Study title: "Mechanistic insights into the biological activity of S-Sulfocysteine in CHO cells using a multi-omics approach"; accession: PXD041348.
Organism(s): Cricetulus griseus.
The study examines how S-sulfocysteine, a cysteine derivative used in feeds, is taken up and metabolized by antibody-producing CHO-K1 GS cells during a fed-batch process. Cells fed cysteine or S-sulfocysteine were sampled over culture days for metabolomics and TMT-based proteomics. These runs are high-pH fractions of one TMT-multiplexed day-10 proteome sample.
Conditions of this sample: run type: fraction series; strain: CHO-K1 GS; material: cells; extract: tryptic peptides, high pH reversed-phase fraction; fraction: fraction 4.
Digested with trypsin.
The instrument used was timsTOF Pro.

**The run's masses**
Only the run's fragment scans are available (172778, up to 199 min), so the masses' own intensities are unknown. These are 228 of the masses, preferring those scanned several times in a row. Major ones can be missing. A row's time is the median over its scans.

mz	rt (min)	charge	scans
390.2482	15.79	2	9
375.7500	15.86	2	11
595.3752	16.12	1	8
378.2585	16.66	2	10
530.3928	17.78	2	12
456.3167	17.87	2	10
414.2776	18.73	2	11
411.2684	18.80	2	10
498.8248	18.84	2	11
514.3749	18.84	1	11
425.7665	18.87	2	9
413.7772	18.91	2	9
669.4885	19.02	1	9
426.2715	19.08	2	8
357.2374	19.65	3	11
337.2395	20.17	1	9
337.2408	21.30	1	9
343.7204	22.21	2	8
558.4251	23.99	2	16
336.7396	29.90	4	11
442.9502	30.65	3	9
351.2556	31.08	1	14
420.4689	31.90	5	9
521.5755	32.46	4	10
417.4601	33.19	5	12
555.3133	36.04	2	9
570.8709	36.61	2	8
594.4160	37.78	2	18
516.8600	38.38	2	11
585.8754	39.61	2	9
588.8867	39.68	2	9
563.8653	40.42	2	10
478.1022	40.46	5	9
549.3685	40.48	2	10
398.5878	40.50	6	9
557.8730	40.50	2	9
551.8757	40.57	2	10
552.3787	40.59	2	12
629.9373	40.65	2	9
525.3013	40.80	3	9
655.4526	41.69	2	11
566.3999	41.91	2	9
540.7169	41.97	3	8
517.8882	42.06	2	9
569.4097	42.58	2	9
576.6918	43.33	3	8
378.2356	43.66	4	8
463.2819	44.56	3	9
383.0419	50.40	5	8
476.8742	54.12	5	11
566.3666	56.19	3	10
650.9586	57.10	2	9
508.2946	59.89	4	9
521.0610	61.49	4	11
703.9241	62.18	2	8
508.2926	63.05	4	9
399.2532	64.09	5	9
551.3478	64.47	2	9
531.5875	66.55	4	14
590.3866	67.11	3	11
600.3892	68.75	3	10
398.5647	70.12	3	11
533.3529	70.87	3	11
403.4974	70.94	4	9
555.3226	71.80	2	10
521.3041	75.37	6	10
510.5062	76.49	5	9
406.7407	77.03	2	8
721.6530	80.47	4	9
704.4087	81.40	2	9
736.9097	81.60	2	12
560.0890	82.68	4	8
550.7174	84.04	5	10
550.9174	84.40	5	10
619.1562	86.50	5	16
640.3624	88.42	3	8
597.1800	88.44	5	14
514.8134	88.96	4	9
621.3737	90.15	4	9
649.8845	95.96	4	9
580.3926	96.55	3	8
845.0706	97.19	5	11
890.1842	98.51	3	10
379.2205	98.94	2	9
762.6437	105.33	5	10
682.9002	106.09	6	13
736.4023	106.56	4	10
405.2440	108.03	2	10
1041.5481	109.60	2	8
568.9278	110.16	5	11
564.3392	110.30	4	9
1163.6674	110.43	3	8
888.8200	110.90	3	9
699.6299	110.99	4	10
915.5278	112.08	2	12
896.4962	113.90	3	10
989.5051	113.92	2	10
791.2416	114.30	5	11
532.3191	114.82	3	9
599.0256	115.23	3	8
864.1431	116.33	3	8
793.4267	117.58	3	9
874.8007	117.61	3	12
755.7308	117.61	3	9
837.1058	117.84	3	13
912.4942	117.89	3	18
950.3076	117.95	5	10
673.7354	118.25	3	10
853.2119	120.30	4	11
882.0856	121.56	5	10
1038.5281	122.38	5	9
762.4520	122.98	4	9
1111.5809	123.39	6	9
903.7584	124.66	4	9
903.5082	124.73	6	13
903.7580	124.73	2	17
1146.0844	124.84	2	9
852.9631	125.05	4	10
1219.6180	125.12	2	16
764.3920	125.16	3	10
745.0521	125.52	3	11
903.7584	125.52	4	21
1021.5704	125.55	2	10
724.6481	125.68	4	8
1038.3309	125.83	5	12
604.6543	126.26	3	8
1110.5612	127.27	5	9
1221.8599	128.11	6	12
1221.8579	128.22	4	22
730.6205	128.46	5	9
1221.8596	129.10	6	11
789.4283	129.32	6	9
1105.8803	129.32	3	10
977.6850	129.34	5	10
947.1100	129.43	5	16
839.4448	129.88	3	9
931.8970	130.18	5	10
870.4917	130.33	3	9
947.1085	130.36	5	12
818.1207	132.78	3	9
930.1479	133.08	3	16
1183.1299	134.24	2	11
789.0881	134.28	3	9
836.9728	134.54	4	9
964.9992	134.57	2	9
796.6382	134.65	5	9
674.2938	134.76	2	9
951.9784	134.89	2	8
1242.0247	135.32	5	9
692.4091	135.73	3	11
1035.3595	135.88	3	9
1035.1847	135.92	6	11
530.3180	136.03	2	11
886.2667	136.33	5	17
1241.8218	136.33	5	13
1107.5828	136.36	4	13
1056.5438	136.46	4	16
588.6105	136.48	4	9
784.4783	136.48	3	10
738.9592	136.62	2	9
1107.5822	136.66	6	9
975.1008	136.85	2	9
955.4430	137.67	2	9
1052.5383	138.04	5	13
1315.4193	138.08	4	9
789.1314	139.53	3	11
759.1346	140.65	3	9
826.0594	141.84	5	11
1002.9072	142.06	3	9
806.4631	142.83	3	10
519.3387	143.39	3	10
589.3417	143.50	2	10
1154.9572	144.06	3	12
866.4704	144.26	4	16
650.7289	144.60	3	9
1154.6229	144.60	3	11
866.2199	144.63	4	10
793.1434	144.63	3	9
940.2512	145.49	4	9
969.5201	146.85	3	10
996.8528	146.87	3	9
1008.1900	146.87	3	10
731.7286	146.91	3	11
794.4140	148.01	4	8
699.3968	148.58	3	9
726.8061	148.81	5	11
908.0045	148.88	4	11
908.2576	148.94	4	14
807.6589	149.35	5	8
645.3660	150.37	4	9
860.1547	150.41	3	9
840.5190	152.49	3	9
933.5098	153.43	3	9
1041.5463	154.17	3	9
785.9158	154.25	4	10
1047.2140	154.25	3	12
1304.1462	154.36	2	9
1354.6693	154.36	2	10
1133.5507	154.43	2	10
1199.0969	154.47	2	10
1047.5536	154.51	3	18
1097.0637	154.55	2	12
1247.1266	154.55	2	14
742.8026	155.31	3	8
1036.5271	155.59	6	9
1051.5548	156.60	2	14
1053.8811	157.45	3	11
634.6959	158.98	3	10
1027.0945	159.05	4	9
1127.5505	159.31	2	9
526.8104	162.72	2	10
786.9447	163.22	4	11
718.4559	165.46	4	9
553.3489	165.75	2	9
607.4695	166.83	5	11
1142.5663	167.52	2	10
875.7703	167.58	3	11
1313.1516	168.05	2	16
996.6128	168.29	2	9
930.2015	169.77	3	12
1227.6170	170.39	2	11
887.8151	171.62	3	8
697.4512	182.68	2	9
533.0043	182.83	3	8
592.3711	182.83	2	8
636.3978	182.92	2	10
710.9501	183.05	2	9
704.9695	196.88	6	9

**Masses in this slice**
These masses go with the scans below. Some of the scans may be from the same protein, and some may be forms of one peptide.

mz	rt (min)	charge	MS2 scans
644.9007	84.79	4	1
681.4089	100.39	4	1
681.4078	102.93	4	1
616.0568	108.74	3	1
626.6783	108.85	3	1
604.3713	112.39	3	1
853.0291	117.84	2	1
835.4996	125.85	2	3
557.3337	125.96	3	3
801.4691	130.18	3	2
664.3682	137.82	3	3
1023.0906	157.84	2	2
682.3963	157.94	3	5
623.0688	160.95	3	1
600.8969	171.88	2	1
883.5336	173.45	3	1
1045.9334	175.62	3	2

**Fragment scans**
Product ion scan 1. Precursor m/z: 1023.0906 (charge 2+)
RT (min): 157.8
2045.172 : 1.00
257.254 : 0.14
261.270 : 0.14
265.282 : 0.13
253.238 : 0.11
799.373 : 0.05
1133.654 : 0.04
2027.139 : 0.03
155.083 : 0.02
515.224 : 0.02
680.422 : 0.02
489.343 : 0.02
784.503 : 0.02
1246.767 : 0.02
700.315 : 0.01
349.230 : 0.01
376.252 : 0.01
Best candidate: (tmtpro)-ALPGMGTTIDVILINGR
Confidence in the match: 60%
Competing matches: none in contention
From: Eukaryotic translation initiation factor 5B (Eif5b, A0A8C2LV21), if the peptide is right
Peak assignments:
784.503 y7
376.252 b1
489.343 b2
2045.172 p

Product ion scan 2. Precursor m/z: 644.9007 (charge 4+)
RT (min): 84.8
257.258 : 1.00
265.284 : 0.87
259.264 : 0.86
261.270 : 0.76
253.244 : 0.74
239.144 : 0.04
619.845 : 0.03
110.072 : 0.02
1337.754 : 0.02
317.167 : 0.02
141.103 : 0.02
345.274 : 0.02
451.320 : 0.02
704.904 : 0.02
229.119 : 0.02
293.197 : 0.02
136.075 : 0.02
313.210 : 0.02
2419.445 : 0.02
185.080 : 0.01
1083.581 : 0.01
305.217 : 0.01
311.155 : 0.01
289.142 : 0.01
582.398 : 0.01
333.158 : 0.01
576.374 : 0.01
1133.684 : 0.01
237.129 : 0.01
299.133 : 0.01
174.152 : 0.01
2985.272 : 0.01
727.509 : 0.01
Best candidate: (tmtpro)-K(tmtpro)SPDSDVAATLK(tmtpro)K(tmtpro)
Confidence in the match: 90%
Competing matches: none in contention
From: Eukaryotic translation initiation factor 5B (Eif5b, A0A8C2LV21)
Peak assignments:
451.320 y1
619.845 b6++
1337.754 b7
704.904 b8++
305.217 whole tag

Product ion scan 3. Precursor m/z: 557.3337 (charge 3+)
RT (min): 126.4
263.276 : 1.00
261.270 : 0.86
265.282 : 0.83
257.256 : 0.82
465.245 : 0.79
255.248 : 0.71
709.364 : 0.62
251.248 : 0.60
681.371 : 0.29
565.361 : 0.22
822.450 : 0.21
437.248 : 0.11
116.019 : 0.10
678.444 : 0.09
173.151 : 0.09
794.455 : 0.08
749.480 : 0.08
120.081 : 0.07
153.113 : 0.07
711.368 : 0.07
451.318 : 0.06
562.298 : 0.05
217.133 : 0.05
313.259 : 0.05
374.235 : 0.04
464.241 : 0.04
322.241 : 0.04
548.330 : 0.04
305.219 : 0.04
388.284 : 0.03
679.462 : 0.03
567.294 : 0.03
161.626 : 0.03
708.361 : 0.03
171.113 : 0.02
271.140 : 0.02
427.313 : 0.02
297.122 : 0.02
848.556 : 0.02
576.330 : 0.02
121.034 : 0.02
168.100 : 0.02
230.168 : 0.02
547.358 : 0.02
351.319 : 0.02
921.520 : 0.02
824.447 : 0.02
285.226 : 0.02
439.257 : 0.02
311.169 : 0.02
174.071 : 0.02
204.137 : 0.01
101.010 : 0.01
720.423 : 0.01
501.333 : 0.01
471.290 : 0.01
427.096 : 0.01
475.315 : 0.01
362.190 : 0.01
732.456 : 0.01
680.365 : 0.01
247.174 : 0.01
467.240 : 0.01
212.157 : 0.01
Best candidate: (tmtpro)-C(cam)PFIVALNK(tmtpro)
Confidence in the match: 99%
Competing matches: none in contention
From: Eukaryotic translation initiation factor 5B (Eif5b, A0A8C2LV21)
Peak assignments:
451.318 y1
565.361 y2
678.444 y3
749.480 y4
848.556 y5
465.245 b1
562.298 b2
709.364 b3
822.450 b4
921.520 b5
548.330 y2-NH3
732.456 y4-NH3
437.248 a1
681.371 a3
794.455 a4
120.081 immonium F

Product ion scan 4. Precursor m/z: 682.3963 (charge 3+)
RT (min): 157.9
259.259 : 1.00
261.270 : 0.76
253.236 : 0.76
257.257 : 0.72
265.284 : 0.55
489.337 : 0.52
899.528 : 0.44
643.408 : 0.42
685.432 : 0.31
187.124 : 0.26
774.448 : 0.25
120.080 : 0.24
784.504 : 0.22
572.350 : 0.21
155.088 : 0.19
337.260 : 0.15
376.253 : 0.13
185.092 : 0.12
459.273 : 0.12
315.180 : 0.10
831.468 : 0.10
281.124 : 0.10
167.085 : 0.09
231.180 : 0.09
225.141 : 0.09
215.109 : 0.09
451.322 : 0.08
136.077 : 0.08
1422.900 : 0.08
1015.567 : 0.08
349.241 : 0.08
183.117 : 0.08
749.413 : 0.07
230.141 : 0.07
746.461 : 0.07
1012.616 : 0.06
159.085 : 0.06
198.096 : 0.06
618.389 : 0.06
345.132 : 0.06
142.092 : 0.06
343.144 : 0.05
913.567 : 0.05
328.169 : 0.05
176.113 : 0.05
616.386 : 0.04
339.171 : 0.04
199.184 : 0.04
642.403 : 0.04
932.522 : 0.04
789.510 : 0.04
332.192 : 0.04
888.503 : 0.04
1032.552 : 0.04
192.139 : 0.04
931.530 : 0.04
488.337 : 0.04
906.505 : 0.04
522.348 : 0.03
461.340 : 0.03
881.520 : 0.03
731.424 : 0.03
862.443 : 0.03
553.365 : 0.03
Best candidate: (tmtpro)-ALPGMGTTIDVILINGR
Confidence in the match: 99%
Competing matches: none in contention
From: Eukaryotic translation initiation factor 5B (Eif5b, A0A8C2LV21)
Peak assignments:
459.273 y4
230.141 y4++
572.350 y5
685.432 y6
784.504 y7
899.528 y8
1012.616 y9
376.253 b1
489.337 b2
643.408 b4
774.448 b5
831.468 b6
932.522 b7
881.520 y8-H2O
1015.567 b8-H2O
461.340 a2
343.144 int PGMG

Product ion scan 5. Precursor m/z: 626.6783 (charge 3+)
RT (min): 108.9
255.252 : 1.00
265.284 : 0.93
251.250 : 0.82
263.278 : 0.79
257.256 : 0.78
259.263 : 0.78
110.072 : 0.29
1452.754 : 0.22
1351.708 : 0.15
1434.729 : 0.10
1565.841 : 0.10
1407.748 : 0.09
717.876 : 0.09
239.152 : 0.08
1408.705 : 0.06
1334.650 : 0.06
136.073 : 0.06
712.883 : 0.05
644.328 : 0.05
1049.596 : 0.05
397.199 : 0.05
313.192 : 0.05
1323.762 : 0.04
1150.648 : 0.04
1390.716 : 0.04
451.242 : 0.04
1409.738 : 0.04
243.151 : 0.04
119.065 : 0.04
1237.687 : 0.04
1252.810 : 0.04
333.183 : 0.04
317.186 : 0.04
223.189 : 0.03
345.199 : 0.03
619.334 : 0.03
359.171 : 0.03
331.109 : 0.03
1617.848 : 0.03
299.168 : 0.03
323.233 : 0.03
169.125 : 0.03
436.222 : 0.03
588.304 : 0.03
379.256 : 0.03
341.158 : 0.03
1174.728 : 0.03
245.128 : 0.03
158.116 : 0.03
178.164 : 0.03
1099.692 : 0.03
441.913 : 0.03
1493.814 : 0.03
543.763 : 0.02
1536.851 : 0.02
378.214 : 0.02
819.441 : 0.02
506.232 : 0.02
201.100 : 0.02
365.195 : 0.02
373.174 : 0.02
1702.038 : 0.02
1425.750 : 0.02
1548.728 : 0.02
Best candidate: not identified

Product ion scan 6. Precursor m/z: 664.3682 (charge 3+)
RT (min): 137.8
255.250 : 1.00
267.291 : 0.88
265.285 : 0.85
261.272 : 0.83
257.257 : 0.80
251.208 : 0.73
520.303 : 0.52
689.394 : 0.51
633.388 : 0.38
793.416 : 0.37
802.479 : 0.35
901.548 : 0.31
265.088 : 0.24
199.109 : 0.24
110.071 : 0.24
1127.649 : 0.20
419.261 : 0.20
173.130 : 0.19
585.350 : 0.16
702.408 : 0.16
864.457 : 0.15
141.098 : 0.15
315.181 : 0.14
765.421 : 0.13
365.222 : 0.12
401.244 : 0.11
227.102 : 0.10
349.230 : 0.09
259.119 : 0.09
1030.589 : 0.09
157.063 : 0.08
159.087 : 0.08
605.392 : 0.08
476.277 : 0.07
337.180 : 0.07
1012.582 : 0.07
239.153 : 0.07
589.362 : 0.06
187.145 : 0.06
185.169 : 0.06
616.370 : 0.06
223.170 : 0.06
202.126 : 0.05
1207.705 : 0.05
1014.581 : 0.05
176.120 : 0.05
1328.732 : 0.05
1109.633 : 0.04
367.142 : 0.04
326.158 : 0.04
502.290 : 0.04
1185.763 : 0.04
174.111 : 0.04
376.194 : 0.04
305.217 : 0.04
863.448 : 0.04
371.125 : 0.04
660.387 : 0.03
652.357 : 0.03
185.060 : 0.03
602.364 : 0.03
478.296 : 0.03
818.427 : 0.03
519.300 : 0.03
Best candidate: (tmtpro)-NTLC(cam)APEVISLINSR
Confidence in the match: 99%
Competing matches: none in contention
From: FAS-associated factor 2 (Faf2, A0A8C2MED2)
Peak assignments:
376.194 y3
602.364 y5
689.394 y6
802.479 y7
901.548 y8
1030.589 y9
1127.649 y10
419.261 b1
520.303 b2
633.388 b3
793.416 b4
864.457 b5
1012.582 y9-H2O
1109.633 y10-H2O
502.290 b2-H2O
616.370 b3-NH3
605.392 a3
765.421 a4
305.217 whole tag

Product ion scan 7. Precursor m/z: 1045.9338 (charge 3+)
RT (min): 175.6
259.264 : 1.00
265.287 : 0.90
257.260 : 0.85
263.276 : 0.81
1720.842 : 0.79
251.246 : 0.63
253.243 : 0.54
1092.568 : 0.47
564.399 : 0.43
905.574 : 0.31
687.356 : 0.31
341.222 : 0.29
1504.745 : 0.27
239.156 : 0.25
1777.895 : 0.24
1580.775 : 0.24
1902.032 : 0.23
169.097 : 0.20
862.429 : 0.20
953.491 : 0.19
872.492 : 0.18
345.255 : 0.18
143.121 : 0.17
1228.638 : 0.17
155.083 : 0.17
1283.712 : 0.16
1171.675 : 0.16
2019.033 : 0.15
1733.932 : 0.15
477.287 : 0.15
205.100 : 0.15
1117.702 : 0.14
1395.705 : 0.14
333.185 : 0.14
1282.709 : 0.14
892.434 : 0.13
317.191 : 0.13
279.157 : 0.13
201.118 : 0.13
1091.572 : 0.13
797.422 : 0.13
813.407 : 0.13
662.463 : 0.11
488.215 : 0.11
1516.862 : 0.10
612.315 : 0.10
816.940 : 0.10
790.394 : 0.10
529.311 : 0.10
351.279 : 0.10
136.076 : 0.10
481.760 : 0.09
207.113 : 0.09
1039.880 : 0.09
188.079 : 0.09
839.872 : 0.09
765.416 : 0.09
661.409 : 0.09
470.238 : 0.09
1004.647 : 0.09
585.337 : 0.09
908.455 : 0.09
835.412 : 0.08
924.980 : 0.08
Best candidate: (tmtpro)-EGVC(cam)AASLPTTMGVVAGILVQNVLK(tmtpro)
Confidence in the match: 90%
Competing matches: none in contention
From: Ubiquitin-like modifier-activating enzyme 5 (Uba5, A0A8C2LQ16)
Peak assignments:
564.399 y2
905.574 y5
1004.647 y6
1117.702 y7
892.434 b6
1092.568 b8
1777.895 b15
2019.033 b18
1504.745 b12-H2O

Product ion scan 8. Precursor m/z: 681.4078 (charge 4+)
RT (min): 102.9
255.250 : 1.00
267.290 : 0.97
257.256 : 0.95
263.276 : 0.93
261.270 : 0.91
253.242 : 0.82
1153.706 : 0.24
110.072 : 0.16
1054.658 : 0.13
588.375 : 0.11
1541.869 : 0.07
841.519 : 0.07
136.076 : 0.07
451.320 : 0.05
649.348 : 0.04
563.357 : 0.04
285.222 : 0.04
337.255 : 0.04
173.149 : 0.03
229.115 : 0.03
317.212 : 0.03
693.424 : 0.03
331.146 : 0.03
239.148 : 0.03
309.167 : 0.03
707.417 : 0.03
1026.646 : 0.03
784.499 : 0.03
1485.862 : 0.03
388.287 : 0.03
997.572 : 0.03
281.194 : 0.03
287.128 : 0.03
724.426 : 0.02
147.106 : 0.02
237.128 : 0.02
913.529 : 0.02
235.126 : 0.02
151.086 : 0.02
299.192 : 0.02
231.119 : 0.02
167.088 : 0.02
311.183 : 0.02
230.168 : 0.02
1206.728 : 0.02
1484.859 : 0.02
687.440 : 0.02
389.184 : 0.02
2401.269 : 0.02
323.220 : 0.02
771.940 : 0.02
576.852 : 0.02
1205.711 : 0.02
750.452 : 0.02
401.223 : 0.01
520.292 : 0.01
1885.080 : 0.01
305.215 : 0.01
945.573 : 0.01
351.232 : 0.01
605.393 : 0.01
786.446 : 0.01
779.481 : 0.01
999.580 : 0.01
Best candidate: (tmtpro)-K(tmtpro)TSEVPYAGINIGPVHK(tmtpro)
Confidence in the match: 90%
Competing matches: none in contention
From: Eukaryotic translation initiation factor 5B (Eif5b, A0A8C2LV21)
Peak assignments:
451.320 y1
588.375 y2
687.440 y3
784.499 y4
841.519 y5
1885.080 y15
1054.658 b4
1153.706 b5
707.417 b7++
1484.859 b8
1541.869 b9
1026.646 a4
110.072 immonium H
136.076 immonium Y
305.215 whole tag
1485.862 b8 isotope

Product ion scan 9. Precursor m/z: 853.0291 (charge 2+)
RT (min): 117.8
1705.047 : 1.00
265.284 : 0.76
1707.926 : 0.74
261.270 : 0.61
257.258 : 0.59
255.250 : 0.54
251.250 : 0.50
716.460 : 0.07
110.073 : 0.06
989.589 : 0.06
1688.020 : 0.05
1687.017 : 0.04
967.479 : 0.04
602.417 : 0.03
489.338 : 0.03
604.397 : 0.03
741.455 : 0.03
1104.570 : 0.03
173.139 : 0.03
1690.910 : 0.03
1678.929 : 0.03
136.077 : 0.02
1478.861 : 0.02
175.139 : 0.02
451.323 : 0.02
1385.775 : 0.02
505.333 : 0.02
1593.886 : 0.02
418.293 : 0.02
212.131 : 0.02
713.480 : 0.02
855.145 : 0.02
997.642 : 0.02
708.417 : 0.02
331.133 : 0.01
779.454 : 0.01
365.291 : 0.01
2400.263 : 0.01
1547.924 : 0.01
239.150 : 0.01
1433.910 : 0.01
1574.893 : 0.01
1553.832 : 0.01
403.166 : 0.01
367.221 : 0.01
Best candidate: (tmtpro)-LALNPLAQEK(tmtpro)
Confidence in the match: 90%
Competing matches: none in contention
From: 2',5'-phosphodiesterase 12 (Pde12, A0A8C2MTM5)
Peak assignments:
451.323 y1
708.417 y3
779.454 y4
989.589 y6
418.293 b1
489.338 b2
602.417 b3
716.460 b4
997.642 b7
1705.047 p

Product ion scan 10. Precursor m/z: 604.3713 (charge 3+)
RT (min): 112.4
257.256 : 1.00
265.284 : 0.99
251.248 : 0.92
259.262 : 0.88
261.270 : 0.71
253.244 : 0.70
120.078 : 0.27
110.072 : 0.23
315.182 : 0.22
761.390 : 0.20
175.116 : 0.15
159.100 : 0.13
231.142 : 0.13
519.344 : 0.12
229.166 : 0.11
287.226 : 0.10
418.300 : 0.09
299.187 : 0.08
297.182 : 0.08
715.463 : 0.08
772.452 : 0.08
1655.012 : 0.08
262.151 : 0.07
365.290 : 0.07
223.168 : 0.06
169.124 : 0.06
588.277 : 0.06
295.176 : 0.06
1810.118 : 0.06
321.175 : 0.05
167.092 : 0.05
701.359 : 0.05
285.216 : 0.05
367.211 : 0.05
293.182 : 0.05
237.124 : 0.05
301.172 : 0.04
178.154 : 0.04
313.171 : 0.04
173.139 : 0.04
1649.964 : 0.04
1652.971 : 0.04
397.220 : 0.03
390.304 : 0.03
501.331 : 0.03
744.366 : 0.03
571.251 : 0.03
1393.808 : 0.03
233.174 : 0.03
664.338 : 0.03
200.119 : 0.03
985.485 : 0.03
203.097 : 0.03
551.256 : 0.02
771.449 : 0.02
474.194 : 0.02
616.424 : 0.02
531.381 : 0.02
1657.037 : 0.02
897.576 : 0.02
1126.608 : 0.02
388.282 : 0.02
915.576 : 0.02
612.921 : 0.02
Best candidate: (tmtpro)-IIFK(tmtpro)LPNDSR
Confidence in the match: 90%
Competing matches: none in contention
From: FAS-associated factor 2 (Faf2, A0A8C2MED2)
Peak assignments:
175.116 y1
262.151 y2
588.277 y5
701.359 y6
1393.808 y9
418.300 b1
531.381 b2
474.194 y4-NH3
571.251 y5-NH3
390.304 a1
120.078 immonium F

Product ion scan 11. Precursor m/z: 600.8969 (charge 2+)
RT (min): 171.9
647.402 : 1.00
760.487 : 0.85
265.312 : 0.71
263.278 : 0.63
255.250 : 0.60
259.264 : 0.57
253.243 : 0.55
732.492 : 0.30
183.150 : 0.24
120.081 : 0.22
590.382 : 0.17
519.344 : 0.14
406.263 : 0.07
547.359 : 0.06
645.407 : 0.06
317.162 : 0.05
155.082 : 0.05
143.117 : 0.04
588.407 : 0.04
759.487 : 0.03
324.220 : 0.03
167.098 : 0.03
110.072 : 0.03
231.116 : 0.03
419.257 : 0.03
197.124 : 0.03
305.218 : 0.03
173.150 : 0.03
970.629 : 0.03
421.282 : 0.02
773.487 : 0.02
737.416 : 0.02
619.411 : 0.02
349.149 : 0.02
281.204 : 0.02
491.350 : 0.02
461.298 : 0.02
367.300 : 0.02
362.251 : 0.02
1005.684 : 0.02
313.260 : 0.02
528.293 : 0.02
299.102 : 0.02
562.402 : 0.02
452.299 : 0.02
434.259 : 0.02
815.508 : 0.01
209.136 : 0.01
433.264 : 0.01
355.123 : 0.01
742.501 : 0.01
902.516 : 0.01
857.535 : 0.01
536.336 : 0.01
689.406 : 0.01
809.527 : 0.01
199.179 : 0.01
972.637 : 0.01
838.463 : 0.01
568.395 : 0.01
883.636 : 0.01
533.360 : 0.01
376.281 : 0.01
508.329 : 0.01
Best candidate: (tmtpro)-TLAGLPLLV
Confidence in the match: 98%
Competing matches: none in contention
From: Eukaryotic translation initiation factor 5B (Eif5b, A0A8C2LV21)
Peak assignments:
406.263 b1
519.344 b2
590.382 b3
647.402 b4
760.487 b5
857.535 b6
970.629 b7
491.350 a2
619.411 a4
732.492 a5

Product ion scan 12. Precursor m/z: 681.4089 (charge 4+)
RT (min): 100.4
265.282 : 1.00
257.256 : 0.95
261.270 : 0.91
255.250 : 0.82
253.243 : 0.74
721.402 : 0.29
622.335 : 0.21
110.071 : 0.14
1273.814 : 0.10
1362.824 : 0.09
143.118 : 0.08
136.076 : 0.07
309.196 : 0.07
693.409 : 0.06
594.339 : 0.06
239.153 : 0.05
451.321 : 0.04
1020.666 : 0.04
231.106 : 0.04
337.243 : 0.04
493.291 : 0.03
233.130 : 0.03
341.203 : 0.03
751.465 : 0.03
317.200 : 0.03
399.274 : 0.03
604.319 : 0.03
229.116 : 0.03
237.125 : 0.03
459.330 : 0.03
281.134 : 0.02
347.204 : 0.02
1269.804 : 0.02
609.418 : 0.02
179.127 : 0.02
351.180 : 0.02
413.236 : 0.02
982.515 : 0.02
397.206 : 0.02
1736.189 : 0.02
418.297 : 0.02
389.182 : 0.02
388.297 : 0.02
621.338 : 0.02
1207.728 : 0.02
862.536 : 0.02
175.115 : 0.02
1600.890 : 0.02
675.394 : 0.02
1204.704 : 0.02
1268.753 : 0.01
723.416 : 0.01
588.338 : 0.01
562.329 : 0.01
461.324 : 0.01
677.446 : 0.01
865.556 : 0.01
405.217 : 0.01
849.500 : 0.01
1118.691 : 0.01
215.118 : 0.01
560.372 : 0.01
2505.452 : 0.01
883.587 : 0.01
Best candidate: (tmtpro)-TSEVPYAGINIGPVHK(tmtpro)K(tmtpro)
Confidence in the match: 90%
Competing matches: none in contention
From: Eukaryotic translation initiation factor 5B (Eif5b, A0A8C2LV21)
Peak assignments:
451.321 y1
1020.666 y3
560.372 y4++
1273.814 y6
493.291 b2
622.335 b3
721.402 b4
604.319 b3-H2O
594.339 a3
693.409 a4
110.071 immonium H
136.076 immonium Y

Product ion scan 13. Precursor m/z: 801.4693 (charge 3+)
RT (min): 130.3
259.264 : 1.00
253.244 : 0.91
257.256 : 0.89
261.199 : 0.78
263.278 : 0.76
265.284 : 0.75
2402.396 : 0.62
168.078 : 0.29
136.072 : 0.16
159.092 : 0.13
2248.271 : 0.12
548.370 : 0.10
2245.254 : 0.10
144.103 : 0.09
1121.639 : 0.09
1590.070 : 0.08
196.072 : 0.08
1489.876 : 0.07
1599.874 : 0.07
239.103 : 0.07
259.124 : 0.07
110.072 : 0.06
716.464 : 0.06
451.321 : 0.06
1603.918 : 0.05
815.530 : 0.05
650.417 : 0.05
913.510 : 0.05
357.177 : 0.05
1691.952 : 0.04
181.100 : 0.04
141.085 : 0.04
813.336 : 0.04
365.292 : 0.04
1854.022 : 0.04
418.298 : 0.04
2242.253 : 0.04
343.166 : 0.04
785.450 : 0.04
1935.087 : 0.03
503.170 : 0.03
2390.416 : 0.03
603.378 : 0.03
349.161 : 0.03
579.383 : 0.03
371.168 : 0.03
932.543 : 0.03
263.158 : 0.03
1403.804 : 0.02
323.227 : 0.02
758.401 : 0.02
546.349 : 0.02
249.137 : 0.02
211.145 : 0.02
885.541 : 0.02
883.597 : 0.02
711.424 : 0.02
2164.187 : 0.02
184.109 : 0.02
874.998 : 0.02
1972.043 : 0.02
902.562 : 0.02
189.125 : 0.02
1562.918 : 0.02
Best candidate: (tmtpro)-LGNK(tmtpro)SPNGISDYPK(tmtpro)
Confidence in the match: 40%
Competing matches: none in contention
From: SUMO/sentrin specific peptidase 2 (Senp2, A0A8C2N0U8), if the peptide is right
Peak assignments:
451.321 y1
548.370 y2
711.424 y3
913.510 y5
418.298 b1
603.378 b6++
1489.876 b9
1691.952 b11
546.349 b5-NH3++
2402.396 p

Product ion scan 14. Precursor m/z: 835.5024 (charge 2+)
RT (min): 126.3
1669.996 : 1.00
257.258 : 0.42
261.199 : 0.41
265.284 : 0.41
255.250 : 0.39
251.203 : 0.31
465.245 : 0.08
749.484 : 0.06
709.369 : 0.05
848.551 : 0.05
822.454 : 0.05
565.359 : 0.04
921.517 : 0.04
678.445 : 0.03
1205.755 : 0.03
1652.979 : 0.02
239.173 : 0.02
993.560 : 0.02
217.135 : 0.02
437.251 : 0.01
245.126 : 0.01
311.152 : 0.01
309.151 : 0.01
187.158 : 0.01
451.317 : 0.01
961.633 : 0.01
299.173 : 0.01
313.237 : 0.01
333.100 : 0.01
Same neutral mass as scan 3, at another charge and at about the same time. Recurring here: scan 3's b3, b4, b5, y1, y2, y3, y4 and y5.
Best candidate: (tmtpro)-C(cam)PFIVALNK(tmtpro)
Confidence in the match: 90%
Competing matches: none in contention
From: Eukaryotic translation initiation factor 5B (Eif5b, A0A8C2LV21)
Peak assignments:
451.317 y1
565.359 y2
678.445 y3
749.484 y4
848.551 y5
961.633 y6
1205.755 y8
465.245 b1
709.369 b3
822.454 b4
921.517 b5
437.251 a1
1669.996 p

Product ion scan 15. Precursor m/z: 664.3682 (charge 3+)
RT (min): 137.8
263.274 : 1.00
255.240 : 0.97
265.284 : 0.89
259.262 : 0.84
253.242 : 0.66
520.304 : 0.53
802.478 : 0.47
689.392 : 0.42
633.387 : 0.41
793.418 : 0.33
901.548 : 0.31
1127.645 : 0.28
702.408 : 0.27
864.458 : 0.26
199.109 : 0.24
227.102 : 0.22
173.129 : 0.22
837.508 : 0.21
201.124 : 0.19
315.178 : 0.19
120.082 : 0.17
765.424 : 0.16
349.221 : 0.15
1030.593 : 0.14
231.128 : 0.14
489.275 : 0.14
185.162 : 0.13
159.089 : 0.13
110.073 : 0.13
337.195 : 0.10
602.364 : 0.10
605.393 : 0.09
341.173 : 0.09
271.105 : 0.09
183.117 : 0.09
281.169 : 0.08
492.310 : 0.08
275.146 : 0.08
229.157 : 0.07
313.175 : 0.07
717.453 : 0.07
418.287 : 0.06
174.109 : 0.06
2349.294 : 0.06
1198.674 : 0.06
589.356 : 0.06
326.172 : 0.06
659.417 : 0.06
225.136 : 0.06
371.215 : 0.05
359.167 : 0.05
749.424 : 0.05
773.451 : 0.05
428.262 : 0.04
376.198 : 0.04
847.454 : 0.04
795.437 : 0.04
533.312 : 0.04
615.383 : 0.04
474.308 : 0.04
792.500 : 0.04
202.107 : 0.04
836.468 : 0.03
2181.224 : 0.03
The same precursor as scan 6 and at about the same time. Shared peaks include scan 6's b5, y3, y5, y6, y7, y8, y9 and y10.
Best candidate: (tmtpro)-NTLC(cam)APEVISLINSR
Confidence in the match: 99%
Competing matches: none in contention
From: FAS-associated factor 2 (Faf2, A0A8C2MED2)
Peak assignments:
376.198 y3
489.275 y4
602.364 y5
689.392 y6
802.478 y7
901.548 y8
1030.593 y9
1127.645 y10
1198.674 y11
520.304 b2
633.387 b3
793.418 b4
864.458 b5
359.167 y3-NH3
615.383 b3-H2O
492.310 a2
605.393 a3
765.424 a4
326.172 int PEV

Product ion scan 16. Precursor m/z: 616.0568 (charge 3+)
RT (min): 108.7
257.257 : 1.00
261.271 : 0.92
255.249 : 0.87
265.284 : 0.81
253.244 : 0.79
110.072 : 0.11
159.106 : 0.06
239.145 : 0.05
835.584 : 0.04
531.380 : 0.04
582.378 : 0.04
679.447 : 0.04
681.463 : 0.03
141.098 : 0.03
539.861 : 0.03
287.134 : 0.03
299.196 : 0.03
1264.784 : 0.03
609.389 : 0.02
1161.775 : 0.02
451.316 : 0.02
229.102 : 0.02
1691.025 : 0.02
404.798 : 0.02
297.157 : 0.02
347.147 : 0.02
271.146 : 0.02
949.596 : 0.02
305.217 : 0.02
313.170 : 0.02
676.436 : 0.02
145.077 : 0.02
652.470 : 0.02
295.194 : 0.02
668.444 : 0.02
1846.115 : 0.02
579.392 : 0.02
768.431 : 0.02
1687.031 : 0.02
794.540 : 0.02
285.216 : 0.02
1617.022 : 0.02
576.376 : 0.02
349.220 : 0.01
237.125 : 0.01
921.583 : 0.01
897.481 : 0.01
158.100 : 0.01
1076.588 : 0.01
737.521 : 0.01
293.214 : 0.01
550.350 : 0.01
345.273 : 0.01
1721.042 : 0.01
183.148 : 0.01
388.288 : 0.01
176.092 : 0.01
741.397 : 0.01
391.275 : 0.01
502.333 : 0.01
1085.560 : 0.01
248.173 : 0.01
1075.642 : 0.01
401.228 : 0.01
Best candidate: (tmtpro)-K(tmtpro)VIEWMK(tmtpro)
Confidence in the match: 90%
Competing matches: none in contention
From: 3'-5' exoribonuclease 1 (Eri1, A0A3L7IIX3)
Peak assignments:
451.316 y1
768.431 y3
897.481 y4
737.521 b1
539.861 b4++
1264.784 b5

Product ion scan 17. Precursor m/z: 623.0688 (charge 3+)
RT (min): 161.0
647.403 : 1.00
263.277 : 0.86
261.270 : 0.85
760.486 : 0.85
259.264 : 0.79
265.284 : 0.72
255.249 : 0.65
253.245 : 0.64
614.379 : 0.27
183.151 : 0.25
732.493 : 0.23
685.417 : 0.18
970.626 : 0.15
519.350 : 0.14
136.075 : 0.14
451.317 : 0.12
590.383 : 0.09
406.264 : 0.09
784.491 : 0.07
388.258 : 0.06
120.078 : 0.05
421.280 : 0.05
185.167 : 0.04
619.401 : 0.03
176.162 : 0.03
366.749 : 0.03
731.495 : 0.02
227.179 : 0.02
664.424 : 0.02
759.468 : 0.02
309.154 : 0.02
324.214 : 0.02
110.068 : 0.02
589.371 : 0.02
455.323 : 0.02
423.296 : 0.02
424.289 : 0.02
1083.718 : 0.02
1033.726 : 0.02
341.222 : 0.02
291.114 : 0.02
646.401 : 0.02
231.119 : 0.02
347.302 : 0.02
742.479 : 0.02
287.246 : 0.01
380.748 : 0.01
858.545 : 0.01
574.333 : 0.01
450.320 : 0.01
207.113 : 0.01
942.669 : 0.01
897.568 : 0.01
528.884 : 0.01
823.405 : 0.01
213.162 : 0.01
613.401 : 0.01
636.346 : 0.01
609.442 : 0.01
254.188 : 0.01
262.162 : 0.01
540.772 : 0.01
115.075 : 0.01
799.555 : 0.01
Against scan 11, the neutral mass is about 666.41 Da heavier. Shared peaks include scan 11's b1, b2, b3, b4, b5 and b7.
Best candidate: (tmtpro)-TLAGLPLLVAYK(tmtpro)
Confidence in the match: 99%
Competing matches: none in contention
From: Eukaryotic translation initiation factor 5B (Eif5b, A0A8C2LV21)
Peak assignments:
451.317 y1
614.379 y2
685.417 y3
784.491 y4
897.568 y5
406.264 b1
519.350 b2
590.383 b3
647.403 b4
760.486 b5
970.626 b7
1083.718 b8
742.479 b5-H2O
732.493 a5
423.296 int PLLV
136.075 immonium Y

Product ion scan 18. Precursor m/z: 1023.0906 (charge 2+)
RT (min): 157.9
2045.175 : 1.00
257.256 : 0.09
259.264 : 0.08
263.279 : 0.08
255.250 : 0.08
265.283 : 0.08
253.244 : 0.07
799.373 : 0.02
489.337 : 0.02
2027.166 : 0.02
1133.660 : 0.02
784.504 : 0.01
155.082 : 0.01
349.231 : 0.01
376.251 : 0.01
Same neutral mass as scan 4, in a different charge state and at about the same time. Shared peaks include that scan's b1, b2 and y7.
Best candidate: (tmtpro)-ALPGMGTTIDVILINGR
Confidence in the match: 60%
Competing matches: none in contention
From: Eukaryotic translation initiation factor 5B (Eif5b, A0A8C2LV21), if the peptide is right
Peak assignments:
784.504 y7
376.251 b1
489.337 b2
2045.175 p

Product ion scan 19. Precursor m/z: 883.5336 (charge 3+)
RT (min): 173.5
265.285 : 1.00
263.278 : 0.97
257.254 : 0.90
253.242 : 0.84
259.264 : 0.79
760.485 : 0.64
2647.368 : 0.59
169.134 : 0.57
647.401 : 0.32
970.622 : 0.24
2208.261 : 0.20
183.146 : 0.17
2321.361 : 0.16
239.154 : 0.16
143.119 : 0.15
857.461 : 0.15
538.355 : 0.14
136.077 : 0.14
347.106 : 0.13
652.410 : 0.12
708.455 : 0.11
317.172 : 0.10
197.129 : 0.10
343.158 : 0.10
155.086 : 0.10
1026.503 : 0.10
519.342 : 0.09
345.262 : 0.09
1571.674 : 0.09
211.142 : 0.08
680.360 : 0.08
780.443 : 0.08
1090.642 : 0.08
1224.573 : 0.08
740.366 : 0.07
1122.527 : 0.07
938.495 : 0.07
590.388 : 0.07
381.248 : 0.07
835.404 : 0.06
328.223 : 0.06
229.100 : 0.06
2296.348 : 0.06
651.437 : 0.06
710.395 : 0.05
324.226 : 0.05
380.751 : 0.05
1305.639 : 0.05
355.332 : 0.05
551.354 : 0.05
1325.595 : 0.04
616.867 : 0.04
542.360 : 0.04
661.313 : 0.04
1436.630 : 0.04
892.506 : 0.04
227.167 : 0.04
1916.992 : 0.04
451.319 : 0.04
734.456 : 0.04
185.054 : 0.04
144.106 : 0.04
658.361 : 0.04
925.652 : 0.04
Against scan 17, the neutral mass is about 781.39 Da heavier. The peaks in common include that scan's b2, b3, b4, b5 and b7.
Best candidate: (tmtpro)-TLAGLPLLVAYK(tmtpro)DDEIPVL
Confidence in the match: 75%
Competing matches: none in contention
From: Eukaryotic translation initiation factor 5B (Eif5b, A0A8C2LV21), if the peptide is right
Peak assignments:
328.223 y3
616.867 y8++
519.342 b2
590.388 b3
647.401 b4
760.485 b5
970.622 b7
2208.261 b15
2321.361 b16
136.077 immonium Y

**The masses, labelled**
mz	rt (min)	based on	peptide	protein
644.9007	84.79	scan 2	(tmtpro)-K(tmtpro)SPDSDVAATLK(tmtpro)K(tmtpro)	Eif5b
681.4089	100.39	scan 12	(tmtpro)-TSEVPYAGINIGPVHK(tmtpro)K(tmtpro)	Eif5b
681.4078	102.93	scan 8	(tmtpro)-K(tmtpro)TSEVPYAGINIGPVHK(tmtpro)	Eif5b
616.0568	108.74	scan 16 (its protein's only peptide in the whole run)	(tmtpro)-K(tmtpro)VIEWMK(tmtpro)	Eri1 (rests on one peptide)
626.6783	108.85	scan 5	not assigned	-
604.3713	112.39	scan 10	(tmtpro)-IIFK(tmtpro)LPNDSR	Faf2
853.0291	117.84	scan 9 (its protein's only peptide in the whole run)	(tmtpro)-LALNPLAQEK(tmtpro)	Pde12 (rests on one peptide)
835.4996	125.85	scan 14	(tmtpro)-C(cam)PFIVALNK(tmtpro)	Eif5b
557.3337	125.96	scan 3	(tmtpro)-C(cam)PFIVALNK(tmtpro)	Eif5b
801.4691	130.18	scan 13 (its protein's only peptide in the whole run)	(tmtpro)-LGNK(tmtpro)SPNGISDYPK(tmtpro) (only a guess)	Senp2, if the peptide is right (rests on one peptide)
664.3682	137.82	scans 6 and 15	(tmtpro)-NTLC(cam)APEVISLINSR	Faf2
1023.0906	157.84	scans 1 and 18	(tmtpro)-ALPGMGTTIDVILINGR (uncertain)	Eif5b, if the peptide is right
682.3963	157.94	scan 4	(tmtpro)-ALPGMGTTIDVILINGR	Eif5b
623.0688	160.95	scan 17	(tmtpro)-TLAGLPLLVAYK(tmtpro)	Eif5b
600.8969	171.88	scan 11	(tmtpro)-TLAGLPLLV	Eif5b
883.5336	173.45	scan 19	(tmtpro)-TLAGLPLLVAYK(tmtpro)DDEIPVL (uncertain)	Eif5b, if the peptide is right
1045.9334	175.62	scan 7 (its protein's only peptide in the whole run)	(tmtpro)-EGVC(cam)AASLPTTMGVVAGILVQNVLK(tmtpro)	Uba5 (rests on one peptide)

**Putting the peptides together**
- Scans 2, 3, 4, 8, 11, 12, 14 and 17: 7 peptides of Eukaryotic translation initiation factor 5B (Eif5b, A0A8C2LV21). These scans cover residues 746-754, 763-775, 862-878, 938-949 and 996-1013 of its 1217 residues. Scans 1, 18 and 19 may belong here too.
- Scans 6, 10 and 15: 2 peptides of FAS-associated factor 2 (Faf2, A0A8C2MED2). These scans cover residues 191-205 and 364-373 of its 445 residues.